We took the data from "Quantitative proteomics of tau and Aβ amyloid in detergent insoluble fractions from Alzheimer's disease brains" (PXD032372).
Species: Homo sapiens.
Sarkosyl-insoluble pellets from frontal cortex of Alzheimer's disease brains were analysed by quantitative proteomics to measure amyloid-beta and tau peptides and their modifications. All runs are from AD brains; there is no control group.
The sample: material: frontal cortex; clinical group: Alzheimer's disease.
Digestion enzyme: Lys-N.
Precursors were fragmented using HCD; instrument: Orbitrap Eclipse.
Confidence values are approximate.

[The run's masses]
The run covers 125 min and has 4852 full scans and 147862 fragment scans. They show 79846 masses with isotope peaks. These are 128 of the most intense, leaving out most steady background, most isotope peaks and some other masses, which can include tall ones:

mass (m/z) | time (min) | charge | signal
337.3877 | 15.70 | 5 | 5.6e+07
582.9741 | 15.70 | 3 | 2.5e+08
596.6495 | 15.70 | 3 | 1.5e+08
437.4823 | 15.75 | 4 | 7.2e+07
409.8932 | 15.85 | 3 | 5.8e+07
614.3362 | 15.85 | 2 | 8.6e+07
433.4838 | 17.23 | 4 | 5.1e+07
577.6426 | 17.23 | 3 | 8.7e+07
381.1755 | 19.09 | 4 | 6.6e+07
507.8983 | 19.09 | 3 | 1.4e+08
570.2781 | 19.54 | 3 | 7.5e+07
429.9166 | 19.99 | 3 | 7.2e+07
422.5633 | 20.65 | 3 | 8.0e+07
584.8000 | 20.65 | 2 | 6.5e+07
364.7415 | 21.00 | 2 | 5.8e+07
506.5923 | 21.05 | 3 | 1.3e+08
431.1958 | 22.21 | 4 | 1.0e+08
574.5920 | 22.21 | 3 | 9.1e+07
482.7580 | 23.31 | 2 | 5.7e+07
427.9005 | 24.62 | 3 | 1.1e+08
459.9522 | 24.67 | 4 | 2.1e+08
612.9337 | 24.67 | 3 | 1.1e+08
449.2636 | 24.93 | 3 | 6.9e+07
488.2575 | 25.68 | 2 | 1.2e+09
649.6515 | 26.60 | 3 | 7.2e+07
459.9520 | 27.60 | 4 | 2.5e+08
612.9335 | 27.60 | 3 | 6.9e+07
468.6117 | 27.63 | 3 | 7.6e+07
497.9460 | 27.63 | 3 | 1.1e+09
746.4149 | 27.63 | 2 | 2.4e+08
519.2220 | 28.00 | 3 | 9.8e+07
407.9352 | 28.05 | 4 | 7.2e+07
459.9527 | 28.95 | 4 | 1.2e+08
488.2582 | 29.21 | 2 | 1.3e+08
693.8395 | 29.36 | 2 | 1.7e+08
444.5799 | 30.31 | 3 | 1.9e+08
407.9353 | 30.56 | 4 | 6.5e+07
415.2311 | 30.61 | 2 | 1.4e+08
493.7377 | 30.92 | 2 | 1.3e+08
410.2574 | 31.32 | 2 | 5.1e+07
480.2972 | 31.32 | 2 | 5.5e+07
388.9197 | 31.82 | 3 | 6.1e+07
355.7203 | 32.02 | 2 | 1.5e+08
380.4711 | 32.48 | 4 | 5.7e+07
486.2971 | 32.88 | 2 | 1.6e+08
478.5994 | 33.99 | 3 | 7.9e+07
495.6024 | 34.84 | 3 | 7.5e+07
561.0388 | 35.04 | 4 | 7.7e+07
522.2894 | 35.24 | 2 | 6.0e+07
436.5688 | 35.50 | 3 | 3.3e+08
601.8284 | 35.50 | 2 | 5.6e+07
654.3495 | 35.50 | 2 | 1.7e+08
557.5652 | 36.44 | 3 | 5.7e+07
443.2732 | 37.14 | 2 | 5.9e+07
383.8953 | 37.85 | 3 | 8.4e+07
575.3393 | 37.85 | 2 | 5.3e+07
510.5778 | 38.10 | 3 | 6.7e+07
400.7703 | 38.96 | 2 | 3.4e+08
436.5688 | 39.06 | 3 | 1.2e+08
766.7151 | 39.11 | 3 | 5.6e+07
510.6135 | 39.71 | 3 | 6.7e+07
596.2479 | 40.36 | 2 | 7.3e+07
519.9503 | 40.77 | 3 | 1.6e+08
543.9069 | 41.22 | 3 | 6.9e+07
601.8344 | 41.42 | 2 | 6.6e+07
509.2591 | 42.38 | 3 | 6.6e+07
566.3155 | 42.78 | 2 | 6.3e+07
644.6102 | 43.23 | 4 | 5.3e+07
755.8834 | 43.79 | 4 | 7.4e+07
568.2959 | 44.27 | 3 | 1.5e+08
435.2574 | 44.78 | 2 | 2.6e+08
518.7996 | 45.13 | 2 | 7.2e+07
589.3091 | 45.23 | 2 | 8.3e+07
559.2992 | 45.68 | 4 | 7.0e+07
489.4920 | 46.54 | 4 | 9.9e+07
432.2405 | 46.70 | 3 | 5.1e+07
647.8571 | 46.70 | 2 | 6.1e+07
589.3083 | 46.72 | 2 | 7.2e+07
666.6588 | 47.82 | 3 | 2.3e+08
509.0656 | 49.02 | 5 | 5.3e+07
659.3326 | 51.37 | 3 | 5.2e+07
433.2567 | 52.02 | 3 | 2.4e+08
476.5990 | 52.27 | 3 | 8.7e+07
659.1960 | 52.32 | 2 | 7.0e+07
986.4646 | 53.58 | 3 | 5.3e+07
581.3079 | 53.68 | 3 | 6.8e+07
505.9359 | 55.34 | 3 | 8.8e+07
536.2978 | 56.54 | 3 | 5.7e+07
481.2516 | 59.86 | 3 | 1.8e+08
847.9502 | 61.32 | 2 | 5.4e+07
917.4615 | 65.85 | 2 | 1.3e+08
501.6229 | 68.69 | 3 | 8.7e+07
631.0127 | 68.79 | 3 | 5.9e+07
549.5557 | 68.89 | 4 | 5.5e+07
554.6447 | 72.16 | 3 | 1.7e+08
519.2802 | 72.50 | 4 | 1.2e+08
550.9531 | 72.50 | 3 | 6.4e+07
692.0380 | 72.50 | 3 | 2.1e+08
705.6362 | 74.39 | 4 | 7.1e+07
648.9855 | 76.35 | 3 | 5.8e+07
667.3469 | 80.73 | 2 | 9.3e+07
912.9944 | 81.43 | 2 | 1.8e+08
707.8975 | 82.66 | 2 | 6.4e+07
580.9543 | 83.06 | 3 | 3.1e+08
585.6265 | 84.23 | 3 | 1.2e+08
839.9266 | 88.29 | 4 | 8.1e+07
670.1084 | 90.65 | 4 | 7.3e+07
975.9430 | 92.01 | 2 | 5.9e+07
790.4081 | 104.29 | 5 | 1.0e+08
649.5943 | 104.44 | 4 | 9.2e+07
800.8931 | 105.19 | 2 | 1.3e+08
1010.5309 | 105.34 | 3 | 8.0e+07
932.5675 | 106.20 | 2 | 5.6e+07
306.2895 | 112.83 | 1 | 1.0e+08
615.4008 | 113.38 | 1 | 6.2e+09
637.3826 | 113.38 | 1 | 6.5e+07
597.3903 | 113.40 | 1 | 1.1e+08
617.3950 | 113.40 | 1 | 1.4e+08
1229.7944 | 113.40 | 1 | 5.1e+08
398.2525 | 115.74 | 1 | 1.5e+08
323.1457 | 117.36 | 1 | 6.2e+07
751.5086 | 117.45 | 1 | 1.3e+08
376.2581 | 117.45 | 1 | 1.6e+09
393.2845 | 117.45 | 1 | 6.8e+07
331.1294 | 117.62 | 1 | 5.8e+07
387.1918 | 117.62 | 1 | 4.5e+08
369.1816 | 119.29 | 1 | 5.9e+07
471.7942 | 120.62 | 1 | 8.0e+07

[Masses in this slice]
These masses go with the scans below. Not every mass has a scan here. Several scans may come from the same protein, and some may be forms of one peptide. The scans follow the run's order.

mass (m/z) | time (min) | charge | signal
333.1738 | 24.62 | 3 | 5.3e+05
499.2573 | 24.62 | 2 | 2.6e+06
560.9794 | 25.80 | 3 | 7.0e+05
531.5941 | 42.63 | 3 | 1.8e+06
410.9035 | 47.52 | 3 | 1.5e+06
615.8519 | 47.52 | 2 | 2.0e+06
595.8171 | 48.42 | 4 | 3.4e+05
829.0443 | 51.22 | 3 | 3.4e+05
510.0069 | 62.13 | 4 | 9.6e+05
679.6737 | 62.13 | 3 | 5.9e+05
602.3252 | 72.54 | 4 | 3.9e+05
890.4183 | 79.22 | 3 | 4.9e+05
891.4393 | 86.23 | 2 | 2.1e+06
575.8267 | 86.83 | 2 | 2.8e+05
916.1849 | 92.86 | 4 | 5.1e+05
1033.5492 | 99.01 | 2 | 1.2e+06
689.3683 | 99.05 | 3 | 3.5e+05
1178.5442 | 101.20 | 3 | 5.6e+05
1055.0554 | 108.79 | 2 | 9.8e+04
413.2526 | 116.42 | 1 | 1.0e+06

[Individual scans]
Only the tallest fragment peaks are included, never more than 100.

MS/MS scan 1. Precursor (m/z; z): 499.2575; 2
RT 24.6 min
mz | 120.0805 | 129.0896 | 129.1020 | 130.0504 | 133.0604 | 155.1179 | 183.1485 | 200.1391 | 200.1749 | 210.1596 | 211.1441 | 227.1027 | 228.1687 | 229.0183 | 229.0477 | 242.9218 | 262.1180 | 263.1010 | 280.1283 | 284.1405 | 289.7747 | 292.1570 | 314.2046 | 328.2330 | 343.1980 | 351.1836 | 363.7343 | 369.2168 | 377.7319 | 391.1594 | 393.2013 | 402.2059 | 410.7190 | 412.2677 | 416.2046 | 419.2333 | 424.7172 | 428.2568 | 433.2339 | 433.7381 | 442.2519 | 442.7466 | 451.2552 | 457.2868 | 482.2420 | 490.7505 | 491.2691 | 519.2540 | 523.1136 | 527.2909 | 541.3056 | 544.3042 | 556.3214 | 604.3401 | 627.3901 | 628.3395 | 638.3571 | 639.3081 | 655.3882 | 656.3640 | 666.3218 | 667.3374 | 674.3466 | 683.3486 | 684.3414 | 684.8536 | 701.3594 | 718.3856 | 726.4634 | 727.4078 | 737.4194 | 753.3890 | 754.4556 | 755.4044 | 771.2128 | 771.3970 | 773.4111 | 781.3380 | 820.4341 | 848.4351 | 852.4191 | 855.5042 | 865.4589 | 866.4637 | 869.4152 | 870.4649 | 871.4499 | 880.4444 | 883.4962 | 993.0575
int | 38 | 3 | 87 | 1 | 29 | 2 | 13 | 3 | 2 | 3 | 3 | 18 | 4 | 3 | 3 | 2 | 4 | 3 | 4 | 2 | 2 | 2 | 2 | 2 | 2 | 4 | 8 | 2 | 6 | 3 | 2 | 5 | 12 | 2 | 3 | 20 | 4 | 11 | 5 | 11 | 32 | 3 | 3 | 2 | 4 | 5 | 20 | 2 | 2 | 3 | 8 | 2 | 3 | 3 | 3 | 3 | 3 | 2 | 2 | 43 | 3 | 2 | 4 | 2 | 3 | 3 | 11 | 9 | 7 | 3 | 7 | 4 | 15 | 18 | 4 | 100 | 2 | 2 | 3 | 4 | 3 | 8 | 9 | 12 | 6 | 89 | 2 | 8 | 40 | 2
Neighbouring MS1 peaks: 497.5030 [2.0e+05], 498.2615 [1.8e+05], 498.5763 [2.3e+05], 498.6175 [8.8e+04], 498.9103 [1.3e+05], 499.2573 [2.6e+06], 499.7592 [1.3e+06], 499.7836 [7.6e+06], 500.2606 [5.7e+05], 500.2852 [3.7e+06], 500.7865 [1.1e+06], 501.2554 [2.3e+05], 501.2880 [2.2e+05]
Peak labels: y1 (133.0604), y2 (280.1283), y7 (869.4152), b2 (200.1391), b3 (328.2330), b5 (604.3401), b6 (718.3856), b7 (865.4589), b7²⁺ (433.2339), y2-H2O (262.1180), y2-NH3 (263.1010), b4-H2O (457.2868), b6-NH3 (701.3594), b6-NH3²⁺ (351.1836), b7-NH3 (848.4351), b7-NH3²⁺ (424.7172), imm. F (120.0805)
Likeliest peptide: KAKFENFN (confidence 95%)
From: Neurofascin (NFASC, O94856)
Apparently also in the isolation window: KVDGRVVEP/2 at m/z 499.78, with b2 (228.1687), b3 (343.1980), b5 (556.3214), b6 (655.3882), b7 (754.4556), y7 (771.3970), y8 (870.4649), b8 (883.4962)

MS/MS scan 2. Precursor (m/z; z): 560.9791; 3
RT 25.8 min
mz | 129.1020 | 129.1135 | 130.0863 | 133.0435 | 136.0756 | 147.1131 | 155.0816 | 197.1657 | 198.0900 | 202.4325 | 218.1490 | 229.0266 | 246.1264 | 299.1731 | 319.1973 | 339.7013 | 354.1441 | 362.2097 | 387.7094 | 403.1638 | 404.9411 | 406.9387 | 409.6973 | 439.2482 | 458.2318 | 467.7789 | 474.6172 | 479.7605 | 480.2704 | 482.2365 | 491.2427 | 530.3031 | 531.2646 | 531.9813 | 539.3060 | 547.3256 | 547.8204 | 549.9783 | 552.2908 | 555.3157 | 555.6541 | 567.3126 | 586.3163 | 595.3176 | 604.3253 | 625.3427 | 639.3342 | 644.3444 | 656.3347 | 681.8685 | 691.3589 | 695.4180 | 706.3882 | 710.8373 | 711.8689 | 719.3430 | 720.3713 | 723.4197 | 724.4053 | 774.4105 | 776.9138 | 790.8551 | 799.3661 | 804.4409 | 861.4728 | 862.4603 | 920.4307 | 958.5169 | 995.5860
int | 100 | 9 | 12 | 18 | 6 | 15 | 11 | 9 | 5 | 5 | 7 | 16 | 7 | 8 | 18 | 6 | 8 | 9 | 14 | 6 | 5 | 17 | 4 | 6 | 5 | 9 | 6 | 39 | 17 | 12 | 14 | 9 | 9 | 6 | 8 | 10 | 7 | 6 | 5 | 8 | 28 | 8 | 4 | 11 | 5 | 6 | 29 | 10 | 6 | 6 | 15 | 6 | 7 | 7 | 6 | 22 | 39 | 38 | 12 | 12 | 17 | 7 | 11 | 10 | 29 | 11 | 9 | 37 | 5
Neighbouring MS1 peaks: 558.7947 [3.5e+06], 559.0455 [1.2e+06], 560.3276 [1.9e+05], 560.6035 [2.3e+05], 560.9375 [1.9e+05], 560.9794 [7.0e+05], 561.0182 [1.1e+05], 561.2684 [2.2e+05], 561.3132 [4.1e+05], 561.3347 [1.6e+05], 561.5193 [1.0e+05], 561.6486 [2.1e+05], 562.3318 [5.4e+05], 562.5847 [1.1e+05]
Peak labels: y1 (147.1131), y2 (218.1490), y3 (319.1973), y5 (491.2427), y5²⁺ (246.1264), y6 (604.3253), y7 (691.3589), y8 (804.4409), y9 (861.4728), y10 (958.5169), y10²⁺ (479.7605), y13²⁺ (656.3347), y14²⁺ (720.3713), y15²⁺ (776.9138), b6 (723.4197), b6²⁺ (362.2097), b8²⁺ (439.2482), b10²⁺ (539.3060), b13²⁺ (681.8685), y1-H2O (129.1020), y1-NH3 (130.0863), y6-H2O (586.3163), y14-NH3²⁺ (711.8689), b6-NH3 (706.3882), b10-H2O²⁺ (530.3031), a6 (695.4180), parent-NH3³⁺ (555.3157), internal PG (155.0816), internal KSEH (482.2365)
Likeliest peptide: KIKSEHPGLSIGDTAK (confidence 99%)
From: High mobility group protein B2 (HMGB2, P26583)

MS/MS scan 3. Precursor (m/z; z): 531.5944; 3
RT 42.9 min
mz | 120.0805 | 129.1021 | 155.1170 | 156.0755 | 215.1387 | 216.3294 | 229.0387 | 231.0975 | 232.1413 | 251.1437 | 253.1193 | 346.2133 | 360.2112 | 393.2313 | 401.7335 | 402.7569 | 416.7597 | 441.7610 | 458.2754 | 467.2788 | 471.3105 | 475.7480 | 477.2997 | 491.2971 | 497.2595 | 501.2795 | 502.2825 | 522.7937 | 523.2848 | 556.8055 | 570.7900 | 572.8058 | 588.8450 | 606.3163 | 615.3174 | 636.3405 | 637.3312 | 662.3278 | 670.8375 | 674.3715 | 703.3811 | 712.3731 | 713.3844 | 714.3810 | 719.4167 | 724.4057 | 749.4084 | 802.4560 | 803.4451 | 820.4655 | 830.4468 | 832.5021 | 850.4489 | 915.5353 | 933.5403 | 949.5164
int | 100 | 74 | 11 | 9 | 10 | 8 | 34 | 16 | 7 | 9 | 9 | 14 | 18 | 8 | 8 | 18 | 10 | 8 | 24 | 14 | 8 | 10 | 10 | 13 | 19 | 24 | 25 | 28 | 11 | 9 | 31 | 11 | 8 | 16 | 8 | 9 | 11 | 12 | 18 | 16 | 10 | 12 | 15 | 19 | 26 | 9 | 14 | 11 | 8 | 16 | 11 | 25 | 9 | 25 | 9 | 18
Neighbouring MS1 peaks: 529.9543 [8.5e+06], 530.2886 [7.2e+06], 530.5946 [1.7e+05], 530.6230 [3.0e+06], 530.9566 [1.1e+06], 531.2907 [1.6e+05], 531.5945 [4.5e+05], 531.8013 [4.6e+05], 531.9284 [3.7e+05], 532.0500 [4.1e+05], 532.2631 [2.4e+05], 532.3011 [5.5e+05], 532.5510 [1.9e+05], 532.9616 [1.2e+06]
Peak labels: y2 (253.1193), b2²⁺ (129.1021), b9²⁺ (497.2595), b10²⁺ (570.7900), b11²⁺ (606.3163), b12²⁺ (670.8375), b12-NH3²⁺ (662.3278), imm. F (120.0805)
Likeliest peptide: KKHPDSSVNFAEFS (confidence 90%)
From: High mobility group protein B2 (HMGB2, P26583)

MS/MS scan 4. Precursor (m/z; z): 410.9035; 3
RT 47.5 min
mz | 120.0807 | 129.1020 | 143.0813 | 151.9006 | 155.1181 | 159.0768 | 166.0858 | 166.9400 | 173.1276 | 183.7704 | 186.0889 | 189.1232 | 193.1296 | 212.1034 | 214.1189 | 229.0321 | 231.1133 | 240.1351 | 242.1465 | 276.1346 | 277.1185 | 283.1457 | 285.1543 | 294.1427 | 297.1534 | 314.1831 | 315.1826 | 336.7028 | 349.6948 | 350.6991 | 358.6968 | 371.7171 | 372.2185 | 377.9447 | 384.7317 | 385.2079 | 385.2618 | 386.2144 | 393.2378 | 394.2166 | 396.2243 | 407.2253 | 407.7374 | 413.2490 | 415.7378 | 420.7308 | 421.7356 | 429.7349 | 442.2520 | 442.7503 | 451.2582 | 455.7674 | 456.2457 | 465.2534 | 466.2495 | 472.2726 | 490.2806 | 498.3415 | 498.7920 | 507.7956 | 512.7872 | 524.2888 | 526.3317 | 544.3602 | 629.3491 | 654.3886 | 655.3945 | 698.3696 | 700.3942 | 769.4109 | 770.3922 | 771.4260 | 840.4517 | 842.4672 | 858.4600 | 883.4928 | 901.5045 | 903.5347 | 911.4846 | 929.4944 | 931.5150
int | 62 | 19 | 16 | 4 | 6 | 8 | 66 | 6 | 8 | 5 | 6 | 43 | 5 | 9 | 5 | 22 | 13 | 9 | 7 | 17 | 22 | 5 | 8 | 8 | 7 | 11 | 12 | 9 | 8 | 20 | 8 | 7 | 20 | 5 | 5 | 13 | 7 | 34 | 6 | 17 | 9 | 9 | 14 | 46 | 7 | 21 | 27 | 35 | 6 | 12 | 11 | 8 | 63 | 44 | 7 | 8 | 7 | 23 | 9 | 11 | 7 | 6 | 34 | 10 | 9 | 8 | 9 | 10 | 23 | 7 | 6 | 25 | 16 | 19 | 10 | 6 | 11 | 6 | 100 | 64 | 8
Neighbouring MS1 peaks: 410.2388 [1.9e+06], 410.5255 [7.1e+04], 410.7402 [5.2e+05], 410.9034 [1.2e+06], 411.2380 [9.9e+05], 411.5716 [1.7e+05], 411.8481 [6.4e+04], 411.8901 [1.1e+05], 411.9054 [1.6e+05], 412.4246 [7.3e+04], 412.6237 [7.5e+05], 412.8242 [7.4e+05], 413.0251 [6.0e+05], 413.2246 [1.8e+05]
Peak labels: y2 (189.1232), b5 (629.3491), b5²⁺ (315.1826), b6 (700.3942), b6²⁺ (350.6991), b7 (771.4260), b7²⁺ (386.2144), b8 (842.4672), b8²⁺ (421.7356), b9 (929.4944), b9²⁺ (465.2534), b9-H2O (911.4846), b9-H2O²⁺ (456.2457), b10-H2O²⁺ (512.7872), a9 (901.5045), internal AAA (214.1189), internal AAAA (285.1543)
Likeliest peptide: KRLC[Carbamidomethyl]AAAASILG (confidence 99%)
From: D-dopachrome decarboxylase (DDT, P30046) (or a close relative)

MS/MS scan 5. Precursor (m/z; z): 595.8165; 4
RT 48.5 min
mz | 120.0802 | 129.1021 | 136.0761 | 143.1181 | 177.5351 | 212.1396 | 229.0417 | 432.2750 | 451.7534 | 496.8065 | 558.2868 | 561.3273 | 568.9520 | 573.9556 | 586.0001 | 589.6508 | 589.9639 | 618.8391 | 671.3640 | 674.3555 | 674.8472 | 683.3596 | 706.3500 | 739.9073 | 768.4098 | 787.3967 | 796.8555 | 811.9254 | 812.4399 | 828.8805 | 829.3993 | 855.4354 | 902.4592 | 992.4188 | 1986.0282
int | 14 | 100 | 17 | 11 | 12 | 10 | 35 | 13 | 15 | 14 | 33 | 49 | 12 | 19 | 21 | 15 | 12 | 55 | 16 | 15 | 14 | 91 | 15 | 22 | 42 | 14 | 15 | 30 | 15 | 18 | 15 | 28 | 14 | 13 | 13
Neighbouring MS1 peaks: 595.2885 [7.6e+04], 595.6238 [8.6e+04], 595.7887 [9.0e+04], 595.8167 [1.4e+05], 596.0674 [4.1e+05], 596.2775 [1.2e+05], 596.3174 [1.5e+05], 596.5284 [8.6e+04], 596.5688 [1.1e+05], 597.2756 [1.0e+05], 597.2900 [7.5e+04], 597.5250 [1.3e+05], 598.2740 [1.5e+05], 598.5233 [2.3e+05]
Peak labels: y7²⁺ (432.2750), y8²⁺ (496.8065), y9²⁺ (561.3273), y10²⁺ (618.8391), y11²⁺ (683.3596), y12²⁺ (739.9073), y13²⁺ (768.4098), y14²⁺ (811.9254), y15²⁺ (855.4354), b5 (558.2868), b6 (671.3640), b9 (902.4592), y11-H2O²⁺ (674.3555), y11-NH3²⁺ (674.8472)
Likeliest peptide: KSNIDISSGLEDEEPKRPLPR (confidence 99%)
From: Membrane-associated phosphatidylinositol transfer protein 3 (PITPNM3, Q9BZ71)

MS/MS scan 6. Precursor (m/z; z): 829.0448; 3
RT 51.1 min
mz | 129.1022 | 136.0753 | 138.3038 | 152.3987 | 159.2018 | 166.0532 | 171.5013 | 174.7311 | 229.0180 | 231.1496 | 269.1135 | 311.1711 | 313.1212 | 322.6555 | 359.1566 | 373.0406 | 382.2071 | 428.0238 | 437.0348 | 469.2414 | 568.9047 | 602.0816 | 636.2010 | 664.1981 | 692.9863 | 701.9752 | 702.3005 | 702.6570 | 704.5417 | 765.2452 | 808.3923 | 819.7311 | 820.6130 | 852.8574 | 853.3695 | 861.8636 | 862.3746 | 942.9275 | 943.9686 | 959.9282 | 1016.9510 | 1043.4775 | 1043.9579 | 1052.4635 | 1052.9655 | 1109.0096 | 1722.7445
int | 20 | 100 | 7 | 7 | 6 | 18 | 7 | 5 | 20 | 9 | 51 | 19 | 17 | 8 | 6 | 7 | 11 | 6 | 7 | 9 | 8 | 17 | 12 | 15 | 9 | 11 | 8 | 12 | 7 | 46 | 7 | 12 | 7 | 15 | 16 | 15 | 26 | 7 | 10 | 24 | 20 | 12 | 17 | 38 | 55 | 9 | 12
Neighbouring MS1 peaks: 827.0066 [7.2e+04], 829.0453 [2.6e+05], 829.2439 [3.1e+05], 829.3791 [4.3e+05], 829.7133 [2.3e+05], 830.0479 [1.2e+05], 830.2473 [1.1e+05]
Peak labels: y2 (269.1135), b16 (1722.7445), b16²⁺ (861.8636), b18²⁺ (959.9282), b19²⁺ (1016.9510), b20²⁺ (1052.4635), b21²⁺ (1109.0096), b16-H2O²⁺ (852.8574), b20-H2O²⁺ (1043.4775), b20-NH3²⁺ (1043.9579), internal PVN (311.1711), internal PVNA (382.2071), imm. Y (136.0753), b20²⁺+i (1052.9655)
Likeliest peptide: KDKEETEGNESSEATSPVNAIYS (confidence 60%)
From: Neurofascin (NFASC, O94856), if the peptide is right

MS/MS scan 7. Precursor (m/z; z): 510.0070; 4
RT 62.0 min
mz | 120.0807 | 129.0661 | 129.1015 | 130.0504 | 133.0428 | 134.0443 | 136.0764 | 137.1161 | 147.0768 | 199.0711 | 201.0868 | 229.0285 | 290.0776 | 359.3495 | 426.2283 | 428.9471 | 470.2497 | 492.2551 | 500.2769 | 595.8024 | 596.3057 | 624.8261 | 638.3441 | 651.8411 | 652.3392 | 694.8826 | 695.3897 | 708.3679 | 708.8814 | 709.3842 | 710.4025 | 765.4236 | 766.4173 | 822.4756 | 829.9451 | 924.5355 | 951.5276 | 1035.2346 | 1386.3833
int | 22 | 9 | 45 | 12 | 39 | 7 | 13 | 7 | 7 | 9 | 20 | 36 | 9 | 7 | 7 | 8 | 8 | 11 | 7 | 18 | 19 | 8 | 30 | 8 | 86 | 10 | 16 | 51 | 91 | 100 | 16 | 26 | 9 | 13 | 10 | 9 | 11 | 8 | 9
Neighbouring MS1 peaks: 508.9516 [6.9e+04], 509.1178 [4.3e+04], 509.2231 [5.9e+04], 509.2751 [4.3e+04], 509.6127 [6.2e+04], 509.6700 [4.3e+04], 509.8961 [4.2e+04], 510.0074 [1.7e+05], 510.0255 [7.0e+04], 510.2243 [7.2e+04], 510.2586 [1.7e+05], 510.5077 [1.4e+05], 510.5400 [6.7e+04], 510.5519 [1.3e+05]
Peak labels: b6 (708.3679), b10²⁺ (595.8024), b11²⁺ (652.3392), b12²⁺ (708.8814), b13²⁺ (765.4236), b14²⁺ (829.9451), y2-H2O (201.0868), imm. C(cam) (133.0428), imm. C(cam)+i (134.0443), b10²⁺+i (596.3057), b12²⁺+i (709.3842)
Likeliest peptide: KDHIVDPRDNILIEC[Carbamidomethyl]EA (confidence 90%)
From: Neurofascin (NFASC, O94856)

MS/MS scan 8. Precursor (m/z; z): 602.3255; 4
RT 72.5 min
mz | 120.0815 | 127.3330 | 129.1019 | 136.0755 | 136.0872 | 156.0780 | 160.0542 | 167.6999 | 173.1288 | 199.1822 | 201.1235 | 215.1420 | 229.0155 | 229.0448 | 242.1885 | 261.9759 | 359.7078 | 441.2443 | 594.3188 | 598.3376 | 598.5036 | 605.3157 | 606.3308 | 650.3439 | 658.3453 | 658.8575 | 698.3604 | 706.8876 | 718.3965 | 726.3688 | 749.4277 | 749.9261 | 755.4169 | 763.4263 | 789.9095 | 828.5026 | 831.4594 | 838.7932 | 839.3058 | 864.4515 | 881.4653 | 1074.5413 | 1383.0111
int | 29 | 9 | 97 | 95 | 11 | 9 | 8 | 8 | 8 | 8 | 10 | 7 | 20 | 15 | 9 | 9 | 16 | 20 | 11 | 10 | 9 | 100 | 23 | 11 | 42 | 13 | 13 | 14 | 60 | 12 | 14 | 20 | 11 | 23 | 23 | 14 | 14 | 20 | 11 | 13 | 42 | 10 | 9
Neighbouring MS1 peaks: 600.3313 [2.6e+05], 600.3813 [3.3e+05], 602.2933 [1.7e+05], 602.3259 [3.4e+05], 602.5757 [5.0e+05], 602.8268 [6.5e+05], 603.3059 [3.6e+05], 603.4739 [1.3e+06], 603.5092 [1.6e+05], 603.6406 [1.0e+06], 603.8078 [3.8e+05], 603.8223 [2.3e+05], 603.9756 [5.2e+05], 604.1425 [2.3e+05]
Peak labels: y5 (605.3157), y6 (718.3965), y6²⁺ (359.7078), y7 (881.4653), y7²⁺ (441.2443), y13²⁺ (789.9095), b2 (242.1885), b7 (828.5026), b11²⁺ (658.3453), b12²⁺ (706.8876), b13²⁺ (763.4263), y1-H2O (129.1019), y7-NH3 (864.4515), y18-NH3²⁺ (1074.5413), b12-NH3²⁺ (698.3604), internal TV-CO (173.1288), internal TV (201.1235), internal LT (215.1420), imm. Y (136.0755)
Likeliest peptide: KLTVSWLKDDEPLYIGNRMK (confidence 90%)
From: Neurofascin (NFASC, O94856)

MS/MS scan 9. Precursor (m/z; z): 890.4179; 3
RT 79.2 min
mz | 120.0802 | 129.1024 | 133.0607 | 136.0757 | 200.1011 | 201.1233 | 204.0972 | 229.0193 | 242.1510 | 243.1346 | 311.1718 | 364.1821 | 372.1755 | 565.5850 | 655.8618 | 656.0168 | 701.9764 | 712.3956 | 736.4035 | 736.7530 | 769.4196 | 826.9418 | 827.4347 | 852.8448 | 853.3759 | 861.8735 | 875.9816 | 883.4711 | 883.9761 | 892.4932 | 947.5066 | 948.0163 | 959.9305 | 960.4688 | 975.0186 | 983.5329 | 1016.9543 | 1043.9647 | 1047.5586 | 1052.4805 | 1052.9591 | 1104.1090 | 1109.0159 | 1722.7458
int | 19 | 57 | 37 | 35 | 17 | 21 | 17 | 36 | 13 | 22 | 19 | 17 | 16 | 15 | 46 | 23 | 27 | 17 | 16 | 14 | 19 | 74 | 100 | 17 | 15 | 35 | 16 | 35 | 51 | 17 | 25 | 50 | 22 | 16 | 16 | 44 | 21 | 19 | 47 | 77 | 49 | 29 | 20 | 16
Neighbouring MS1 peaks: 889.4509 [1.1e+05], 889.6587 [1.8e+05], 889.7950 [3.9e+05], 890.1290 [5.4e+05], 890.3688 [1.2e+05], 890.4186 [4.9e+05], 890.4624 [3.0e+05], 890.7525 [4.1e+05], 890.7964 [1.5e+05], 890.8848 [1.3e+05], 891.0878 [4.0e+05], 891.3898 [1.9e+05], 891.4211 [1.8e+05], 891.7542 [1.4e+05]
Peak labels: y9 (947.5066), b16 (1722.7458), b16²⁺ (861.8735), b18²⁺ (959.9305), b19²⁺ (1016.9543), b20²⁺ (1052.4805), b21²⁺ (1109.0159), b20-NH3²⁺ (1043.9647), internal PVN (311.1718), imm. Y (136.0757)
Likeliest peptide: KDKEETEGNESSEATSPVNAIYSLA (confidence 60%)
From: Neurofascin (NFASC, O94856), if the peptide is right

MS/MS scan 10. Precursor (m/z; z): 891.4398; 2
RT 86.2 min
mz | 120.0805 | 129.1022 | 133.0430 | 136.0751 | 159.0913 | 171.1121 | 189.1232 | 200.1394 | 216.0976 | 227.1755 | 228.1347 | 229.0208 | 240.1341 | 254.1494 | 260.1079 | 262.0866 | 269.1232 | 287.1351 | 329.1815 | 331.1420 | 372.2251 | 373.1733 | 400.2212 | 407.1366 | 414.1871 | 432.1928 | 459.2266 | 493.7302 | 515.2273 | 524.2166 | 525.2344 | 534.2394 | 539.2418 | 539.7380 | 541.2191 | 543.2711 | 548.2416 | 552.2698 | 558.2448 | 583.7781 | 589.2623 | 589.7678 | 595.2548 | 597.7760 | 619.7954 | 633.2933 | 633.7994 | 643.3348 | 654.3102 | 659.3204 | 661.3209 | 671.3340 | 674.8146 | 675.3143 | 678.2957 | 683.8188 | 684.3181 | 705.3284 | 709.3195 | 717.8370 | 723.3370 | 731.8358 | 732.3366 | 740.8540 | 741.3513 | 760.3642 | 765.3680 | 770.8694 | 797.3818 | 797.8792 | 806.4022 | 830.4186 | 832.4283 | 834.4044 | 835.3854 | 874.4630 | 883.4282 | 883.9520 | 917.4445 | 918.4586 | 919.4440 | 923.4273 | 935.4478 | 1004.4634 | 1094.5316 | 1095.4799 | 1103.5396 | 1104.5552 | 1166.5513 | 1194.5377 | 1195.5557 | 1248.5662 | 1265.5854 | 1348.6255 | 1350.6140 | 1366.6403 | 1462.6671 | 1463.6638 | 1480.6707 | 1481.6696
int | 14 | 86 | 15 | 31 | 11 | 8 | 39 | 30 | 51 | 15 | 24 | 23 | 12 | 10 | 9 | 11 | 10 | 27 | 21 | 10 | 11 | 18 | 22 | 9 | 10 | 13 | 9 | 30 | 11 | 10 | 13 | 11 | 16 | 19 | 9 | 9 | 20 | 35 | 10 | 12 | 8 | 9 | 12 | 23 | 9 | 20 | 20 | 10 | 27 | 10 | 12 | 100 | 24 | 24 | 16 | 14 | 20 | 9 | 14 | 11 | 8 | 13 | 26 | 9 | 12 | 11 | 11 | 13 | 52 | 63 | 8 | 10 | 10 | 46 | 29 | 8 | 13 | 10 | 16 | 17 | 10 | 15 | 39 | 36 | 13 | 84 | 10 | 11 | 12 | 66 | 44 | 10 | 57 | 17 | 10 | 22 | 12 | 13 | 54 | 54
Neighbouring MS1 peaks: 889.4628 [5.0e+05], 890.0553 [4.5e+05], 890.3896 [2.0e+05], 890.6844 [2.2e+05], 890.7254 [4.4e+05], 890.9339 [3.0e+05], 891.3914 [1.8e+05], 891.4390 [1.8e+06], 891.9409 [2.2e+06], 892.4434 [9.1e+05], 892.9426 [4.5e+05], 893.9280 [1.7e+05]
Peak labels: y2 (189.1232), b3 (373.1733), b5 (558.2448), b6 (671.3340), b7 (834.4044), b8 (935.4478), b9 (1095.4799), b9²⁺ (548.2416), b10 (1194.5377), b10²⁺ (597.7760), b11 (1265.5854), b11²⁺ (633.2933), b12 (1366.6403), b12²⁺ (683.8188), b13 (1480.6707), b14²⁺ (797.3818), y2-H2O (171.1121), y8-NH3 (830.4186), y10-NH3 (1094.5316), b2-H2O (240.1341), b5-NH3 (541.2191), b6-NH3 (654.3102), b8-H2O (917.4445), b8-H2O²⁺ (459.2266), b9-H2O²⁺ (539.2418), b10-NH3²⁺ (589.2623), b11-NH3 (1248.5662), b12-H2O (1348.6255), b12-H2O²⁺ (674.8146), b12-NH3²⁺ (675.3143), b13-H2O (1462.6671), b13-NH3 (1463.6638), b13-H2O²⁺ (731.8358), b13-NH3²⁺ (732.3366), a7 (806.4022), a10 (1166.5513), internal NI-CO (200.1394), internal TN (216.0976), internal IL (227.1755), internal NI (228.1347), internal C[Carbamidomethyl]V (260.1079), internal TC[Carbamidomethyl] (262.0866), internal ATN-H2O (269.1232), internal ATN (287.1351), internal TNI (329.1815), internal C[Carbamidomethyl]VA (331.1420), internal ATNI (400.2212), internal TC[Carbamidomethyl]VA (432.1928), internal YTC[Carbamidomethyl]V (524.2166), imm. C(cam) (133.0430), imm. Y (136.0751), b10-NH3²⁺+i (589.7678), b11²⁺+i (633.7994), b12²⁺+i (684.3181), b14²⁺+i (797.8792), b13+i (1481.6696)
Likeliest peptide: KEDQGIYTC[Carbamidomethyl]VATNILG (confidence 99%)
From: Neurofascin (NFASC, O94856)

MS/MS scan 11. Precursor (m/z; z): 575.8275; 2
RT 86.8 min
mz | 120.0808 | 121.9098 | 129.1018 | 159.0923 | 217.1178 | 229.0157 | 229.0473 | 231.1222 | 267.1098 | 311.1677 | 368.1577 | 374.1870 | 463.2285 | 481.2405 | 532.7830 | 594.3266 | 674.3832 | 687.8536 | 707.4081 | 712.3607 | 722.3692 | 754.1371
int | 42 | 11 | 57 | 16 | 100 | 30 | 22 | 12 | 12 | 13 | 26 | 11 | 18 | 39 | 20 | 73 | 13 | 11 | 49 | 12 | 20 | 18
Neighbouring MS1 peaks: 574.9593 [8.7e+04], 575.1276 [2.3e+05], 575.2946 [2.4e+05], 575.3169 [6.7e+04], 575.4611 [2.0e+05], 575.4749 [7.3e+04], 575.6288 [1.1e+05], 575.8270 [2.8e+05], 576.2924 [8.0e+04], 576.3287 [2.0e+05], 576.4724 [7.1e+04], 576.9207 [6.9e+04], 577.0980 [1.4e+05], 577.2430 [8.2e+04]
Peak labels: y2 (217.1178), b2 (267.1098), b3 (368.1577), b4 (481.2405), b5 (594.3266), b6 (707.4081), b4-H2O (463.2285)
Likeliest peptide: [Acetyl]-SHTILLVQPT (confidence 99%)
From: Enhancer of rudimentary homolog (ERH, P84090)

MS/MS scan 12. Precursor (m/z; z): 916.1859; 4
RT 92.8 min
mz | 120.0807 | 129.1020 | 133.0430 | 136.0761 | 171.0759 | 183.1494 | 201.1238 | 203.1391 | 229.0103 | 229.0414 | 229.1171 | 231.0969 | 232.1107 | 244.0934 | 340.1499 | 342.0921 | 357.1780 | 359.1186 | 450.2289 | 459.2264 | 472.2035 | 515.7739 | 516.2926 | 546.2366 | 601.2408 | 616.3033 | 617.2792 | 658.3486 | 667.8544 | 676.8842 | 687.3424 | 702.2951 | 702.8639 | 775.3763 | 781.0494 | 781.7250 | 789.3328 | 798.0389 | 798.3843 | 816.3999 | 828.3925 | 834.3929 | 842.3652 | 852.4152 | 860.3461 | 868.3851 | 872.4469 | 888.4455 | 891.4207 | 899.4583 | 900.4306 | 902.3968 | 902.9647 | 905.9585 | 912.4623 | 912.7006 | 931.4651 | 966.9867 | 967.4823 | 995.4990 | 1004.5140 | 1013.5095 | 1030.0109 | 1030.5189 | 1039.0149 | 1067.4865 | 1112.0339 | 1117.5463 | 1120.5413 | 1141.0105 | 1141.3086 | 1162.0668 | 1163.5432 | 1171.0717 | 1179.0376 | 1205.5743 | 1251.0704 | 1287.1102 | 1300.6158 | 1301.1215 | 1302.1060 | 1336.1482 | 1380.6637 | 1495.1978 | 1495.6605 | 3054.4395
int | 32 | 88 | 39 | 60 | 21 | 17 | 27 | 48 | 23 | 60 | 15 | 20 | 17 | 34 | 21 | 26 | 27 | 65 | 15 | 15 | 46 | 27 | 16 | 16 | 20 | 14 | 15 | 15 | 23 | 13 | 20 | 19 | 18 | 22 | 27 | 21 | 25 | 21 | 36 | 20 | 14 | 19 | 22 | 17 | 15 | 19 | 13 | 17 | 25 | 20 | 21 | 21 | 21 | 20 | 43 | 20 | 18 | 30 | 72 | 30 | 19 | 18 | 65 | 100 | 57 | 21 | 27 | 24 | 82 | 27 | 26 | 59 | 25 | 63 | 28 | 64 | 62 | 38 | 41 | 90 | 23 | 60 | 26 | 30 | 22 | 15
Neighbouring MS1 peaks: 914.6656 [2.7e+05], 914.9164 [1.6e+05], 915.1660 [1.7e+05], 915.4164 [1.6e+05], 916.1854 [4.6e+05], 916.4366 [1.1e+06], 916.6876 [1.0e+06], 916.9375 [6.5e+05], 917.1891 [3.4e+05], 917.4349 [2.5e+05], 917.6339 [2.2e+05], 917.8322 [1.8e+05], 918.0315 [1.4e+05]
Peak labels: y2 (203.1391), b2²⁺ (129.1020), b5 (616.3033), b7 (816.3999), b8²⁺ (459.2264), b9²⁺ (515.7739), b13²⁺ (702.8639), b16²⁺ (902.9647), b17²⁺ (966.9867), b18²⁺ (995.4990), b19²⁺ (1039.0149), b20²⁺ (1120.5413), b21²⁺ (1171.0717), b21³⁺ (781.0494), b22²⁺ (1251.0704), b22³⁺ (834.3929), b23²⁺ (1300.6158), b24²⁺ (1336.1482), b8-H2O (899.4583), b8-NH3 (900.4306), b8-H2O²⁺ (450.2289), b9-NH3 (1013.5095), b12-H2O²⁺ (658.3486), b19-H2O²⁺ (1030.0109), b20-NH3²⁺ (1112.0339), b21-H2O²⁺ (1162.0668), internal SL (201.1238), internal LD (229.1171), internal TE (231.0969), internal DQ (244.0934), internal LDQ (357.1780), internal DQD (359.1186), internal LDQD (472.2035), imm. F (120.0807), imm. C(cam) (133.0430), imm. Y (136.0761), b19-H2O²⁺+i (1030.5189), b23²⁺+i (1301.1215)
Likeliest peptide: KKEDDSLTIFGVAERDQGSYTC[Carbamidomethyl]VASTELDQDLA (confidence 99%)
From: Neurofascin (NFASC, O94856)

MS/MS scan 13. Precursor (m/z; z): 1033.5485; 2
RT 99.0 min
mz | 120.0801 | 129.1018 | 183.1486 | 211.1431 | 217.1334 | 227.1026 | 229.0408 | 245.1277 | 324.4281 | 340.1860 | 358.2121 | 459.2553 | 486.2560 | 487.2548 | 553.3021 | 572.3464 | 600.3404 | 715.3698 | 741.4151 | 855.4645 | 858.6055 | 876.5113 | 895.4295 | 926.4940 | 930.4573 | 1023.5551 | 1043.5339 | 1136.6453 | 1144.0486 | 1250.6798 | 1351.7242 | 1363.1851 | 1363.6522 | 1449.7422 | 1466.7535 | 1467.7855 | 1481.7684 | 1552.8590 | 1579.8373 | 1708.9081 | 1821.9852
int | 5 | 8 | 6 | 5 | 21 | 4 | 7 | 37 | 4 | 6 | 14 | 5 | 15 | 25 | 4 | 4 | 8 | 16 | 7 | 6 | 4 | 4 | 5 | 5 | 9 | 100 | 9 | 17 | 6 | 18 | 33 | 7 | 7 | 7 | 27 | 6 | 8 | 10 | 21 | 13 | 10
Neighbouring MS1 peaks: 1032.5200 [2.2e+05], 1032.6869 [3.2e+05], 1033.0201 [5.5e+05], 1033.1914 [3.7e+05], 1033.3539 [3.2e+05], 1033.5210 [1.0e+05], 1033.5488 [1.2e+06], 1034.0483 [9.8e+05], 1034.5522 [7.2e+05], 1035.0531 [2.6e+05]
Peak labels: y5 (486.2560), y7 (741.4151), y8 (855.4645), y9 (926.4940), y10 (1023.5551), y11 (1136.6453), y12 (1250.6798), y13 (1351.7242), y14 (1466.7535), y15 (1579.8373), y16 (1708.9081), y17 (1821.9852), b2 (245.1277), b3 (358.2121), b4 (487.2548), b5 (600.3404), b6 (715.3698), b8 (930.4573), b9 (1043.5339), b13 (1481.7684), y14-NH3 (1449.7422), a2 (217.1334), a4 (459.2553), a5 (572.3464), internal LP-CO (183.1486), internal LP (211.1431), imm. F (120.0801)
Likeliest peptide: PFLELDTNLPANRVPAGLE (confidence 99%)
From: D-dopachrome decarboxylase (DDT, P30046) (or a close relative)

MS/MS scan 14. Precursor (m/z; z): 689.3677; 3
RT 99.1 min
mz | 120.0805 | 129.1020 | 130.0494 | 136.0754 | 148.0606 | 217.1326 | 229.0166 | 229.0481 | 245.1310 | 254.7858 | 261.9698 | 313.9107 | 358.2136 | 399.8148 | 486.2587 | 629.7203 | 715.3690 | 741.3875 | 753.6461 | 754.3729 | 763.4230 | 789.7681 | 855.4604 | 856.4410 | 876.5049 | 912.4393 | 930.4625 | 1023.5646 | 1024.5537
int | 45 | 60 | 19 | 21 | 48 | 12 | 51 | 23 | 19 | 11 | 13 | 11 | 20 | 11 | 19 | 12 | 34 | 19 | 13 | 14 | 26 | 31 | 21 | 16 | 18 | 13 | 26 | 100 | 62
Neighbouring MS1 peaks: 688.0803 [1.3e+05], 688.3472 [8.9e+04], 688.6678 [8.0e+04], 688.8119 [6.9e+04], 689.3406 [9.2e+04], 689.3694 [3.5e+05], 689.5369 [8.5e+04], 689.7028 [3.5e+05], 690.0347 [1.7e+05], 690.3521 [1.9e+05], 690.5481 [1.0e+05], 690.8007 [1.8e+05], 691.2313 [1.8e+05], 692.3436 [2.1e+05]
Same neutral mass as scan 13, in a different charge state and at about the same time. The peaks in common include that scan's b2, b3, b6, b8, y5, y8 and y10.
Peak labels: y1 (148.0606), y5 (486.2587), y8 (855.4604), y10 (1023.5646), b2 (245.1310), b3 (358.2136), b6 (715.3690), b8 (930.4625), b13²⁺ (741.3875), y1-H2O (130.0494), b8-H2O (912.4393), a2 (217.1326), imm. F (120.0805)
Likeliest peptide: PFLELDTNLPANRVPAGLE (confidence 99%)
From: D-dopachrome decarboxylase (DDT, P30046) (or a close relative)

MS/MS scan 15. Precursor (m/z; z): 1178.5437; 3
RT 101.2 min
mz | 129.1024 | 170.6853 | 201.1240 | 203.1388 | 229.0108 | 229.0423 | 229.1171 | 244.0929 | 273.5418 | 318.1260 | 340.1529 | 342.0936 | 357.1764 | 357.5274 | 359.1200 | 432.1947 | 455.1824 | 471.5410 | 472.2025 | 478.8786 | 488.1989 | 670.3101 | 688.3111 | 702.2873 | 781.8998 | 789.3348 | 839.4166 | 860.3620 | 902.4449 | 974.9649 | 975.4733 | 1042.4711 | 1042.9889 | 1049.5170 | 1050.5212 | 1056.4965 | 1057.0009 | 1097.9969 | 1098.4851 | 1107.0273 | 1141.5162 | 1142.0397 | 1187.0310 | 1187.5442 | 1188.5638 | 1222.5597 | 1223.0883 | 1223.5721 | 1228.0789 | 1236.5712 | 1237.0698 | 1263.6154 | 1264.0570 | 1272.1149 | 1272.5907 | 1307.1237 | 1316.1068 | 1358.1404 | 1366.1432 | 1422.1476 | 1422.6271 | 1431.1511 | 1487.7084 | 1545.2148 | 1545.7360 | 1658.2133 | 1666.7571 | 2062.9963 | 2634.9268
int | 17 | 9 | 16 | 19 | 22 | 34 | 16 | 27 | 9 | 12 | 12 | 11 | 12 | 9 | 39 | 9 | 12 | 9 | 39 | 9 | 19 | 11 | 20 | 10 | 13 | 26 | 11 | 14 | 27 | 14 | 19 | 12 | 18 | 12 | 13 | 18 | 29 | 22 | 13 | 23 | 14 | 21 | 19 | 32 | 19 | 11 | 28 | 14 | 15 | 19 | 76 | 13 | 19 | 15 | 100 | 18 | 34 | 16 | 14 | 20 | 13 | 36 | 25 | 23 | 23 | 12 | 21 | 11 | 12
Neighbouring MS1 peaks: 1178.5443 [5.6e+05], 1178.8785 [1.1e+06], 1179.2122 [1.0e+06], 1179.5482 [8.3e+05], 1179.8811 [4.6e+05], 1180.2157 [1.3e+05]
Relative to scan 12, this peptide measures about 128.11 Da lighter. Recurring here: scan 12's y2. Moved by the same mass, divided by the ion's charge: scan 12's b5 to 488.1989 (b4 here), b7 to 688.3111 (b6 here), b19²⁺ to 974.9649 (b18²⁺ here), b20²⁺ to 1056.4965 (b19²⁺ here), b21²⁺ to 1107.0273 (b20²⁺ here).
Peak labels: y2 (203.1388), y13 (1422.6271), b4 (488.1989), b6 (688.3111), b8 (902.4449), b9 (1049.5170), b18²⁺ (974.9649), b19²⁺ (1056.4965), b20²⁺ (1107.0273), b21²⁺ (1187.0310), b22²⁺ (1236.5712), b25²⁺ (1366.1432), b6-H2O (670.3101), b11-NH3 (1188.5638), b20-H2O²⁺ (1097.9969), b22-NH3²⁺ (1228.0789), b26-NH3²⁺ (1422.1476), internal LDQ (357.1764), internal DQD (359.1200), internal LDQD (472.2025), b18²⁺+i (975.4733), b9+i (1050.5212), b19²⁺+i (1057.0009)
Likeliest peptide: KEDDSLTIFGVAERDQGSYTC[Carbamidomethyl]VASTELDQDLA (confidence 90%)
From: Neurofascin (NFASC, O94856)

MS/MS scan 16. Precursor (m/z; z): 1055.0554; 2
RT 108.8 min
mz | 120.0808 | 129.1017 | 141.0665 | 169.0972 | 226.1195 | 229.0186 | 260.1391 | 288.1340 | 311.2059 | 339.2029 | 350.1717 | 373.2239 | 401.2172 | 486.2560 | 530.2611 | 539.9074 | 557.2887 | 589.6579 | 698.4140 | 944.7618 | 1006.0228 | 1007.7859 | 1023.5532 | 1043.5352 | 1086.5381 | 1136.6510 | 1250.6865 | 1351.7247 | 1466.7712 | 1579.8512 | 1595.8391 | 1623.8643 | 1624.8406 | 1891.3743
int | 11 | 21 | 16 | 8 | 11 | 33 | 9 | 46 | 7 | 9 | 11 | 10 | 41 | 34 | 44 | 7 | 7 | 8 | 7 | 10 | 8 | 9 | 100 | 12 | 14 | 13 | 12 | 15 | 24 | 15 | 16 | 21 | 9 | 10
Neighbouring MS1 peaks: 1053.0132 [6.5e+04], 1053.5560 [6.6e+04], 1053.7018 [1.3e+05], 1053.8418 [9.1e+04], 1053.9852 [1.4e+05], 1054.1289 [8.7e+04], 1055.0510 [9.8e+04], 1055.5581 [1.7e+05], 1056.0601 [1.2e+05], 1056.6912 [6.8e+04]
Relative to scan 13, this peptide measures about 43.01 Da heavier. The peaks in common include scan 13's y5, y10, y11, y12, y13, y14 and y15. Moved by the same mass: scan 13's b2 to 288.1340, b3 to 401.2172, b4 to 530.2611, b9 to 1086.5381.
Peak labels: y5 (486.2560), y10 (1023.5532), y11 (1136.6510), y12 (1250.6865), y13 (1351.7247), y14 (1466.7712), y15 (1579.8512), b1 (141.0665), b2 (288.1340), b3 (401.2172), b4 (530.2611), b9 (1086.5381), b14 (1623.8643), a2 (260.1391), a3 (373.2239), internal PA (169.0972), internal PAG (226.1195), internal PAGL (339.2029), imm. F (120.0808)
Likeliest peptide: [Carbamyl]-PFLELDTNLPANRVPAGLE (confidence 85%)
From: D-dopachrome decarboxylase (DDT, P30046) (or a close relative)

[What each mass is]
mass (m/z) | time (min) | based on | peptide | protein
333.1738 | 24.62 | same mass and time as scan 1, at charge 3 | KAKFENFN | NFASC
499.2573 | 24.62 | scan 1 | KAKFENFN | NFASC
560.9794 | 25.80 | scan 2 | KIKSEHPGLSIGDTAK | HMGB2
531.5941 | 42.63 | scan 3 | KKHPDSSVNFAEFS | HMGB2
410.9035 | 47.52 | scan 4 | KRLC[Carbamidomethyl]AAAASILG | DDT (or a close relative)
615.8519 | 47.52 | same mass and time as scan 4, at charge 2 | KRLC[Carbamidomethyl]AAAASILG | DDT (or a close relative)
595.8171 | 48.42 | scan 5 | KSNIDISSGLEDEEPKRPLPR | PITPNM3
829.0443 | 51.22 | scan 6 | KDKEETEGNESSEATSPVNAIYS (uncertain) | NFASC, if the peptide is right
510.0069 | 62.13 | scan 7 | KDHIVDPRDNILIEC[Carbamidomethyl]EA | NFASC
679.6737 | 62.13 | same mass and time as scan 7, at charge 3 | KDHIVDPRDNILIEC[Carbamidomethyl]EA | NFASC
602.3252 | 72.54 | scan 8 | KLTVSWLKDDEPLYIGNRMK | NFASC
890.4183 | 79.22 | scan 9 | KDKEETEGNESSEATSPVNAIYSLA (uncertain) | NFASC, if the peptide is right
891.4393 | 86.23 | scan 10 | KEDQGIYTC[Carbamidomethyl]VATNILG | NFASC
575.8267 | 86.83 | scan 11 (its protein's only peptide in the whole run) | [Acetyl]-SHTILLVQPT | ERH (rests on one peptide)
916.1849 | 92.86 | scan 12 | KKEDDSLTIFGVAERDQGSYTC[Carbamidomethyl]VASTELDQDLA | NFASC
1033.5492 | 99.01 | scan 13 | PFLELDTNLPANRVPAGLE | DDT (or a close relative)
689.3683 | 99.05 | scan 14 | PFLELDTNLPANRVPAGLE | DDT (or a close relative)
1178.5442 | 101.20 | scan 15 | KEDDSLTIFGVAERDQGSYTC[Carbamidomethyl]VASTELDQDLA | NFASC
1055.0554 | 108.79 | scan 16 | [Carbamyl]-PFLELDTNLPANRVPAGLE | DDT (or a close relative)
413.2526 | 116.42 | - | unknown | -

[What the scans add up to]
- Scans 1, 7, 8, 10, 12 and 15: 6 peptides of Neurofascin (NFASC, O94856). These scans cover residues 49-65, 291-298, 493-508 and 552-603 of its 1347 residues. Scans 6 and 9 may belong here too.
- Scans 2 and 3: 2 peptides of High mobility group protein B2 (HMGB2, P26583). These scans cover residues 29-42 and 112-127 of its 209 residues.
- Scans 4, 13, 14 and 16: 2 peptides of D-dopachrome decarboxylase (DDT, P30046). These scans cover residues 2-32 of its 118 residues. Each could also come from a close relative.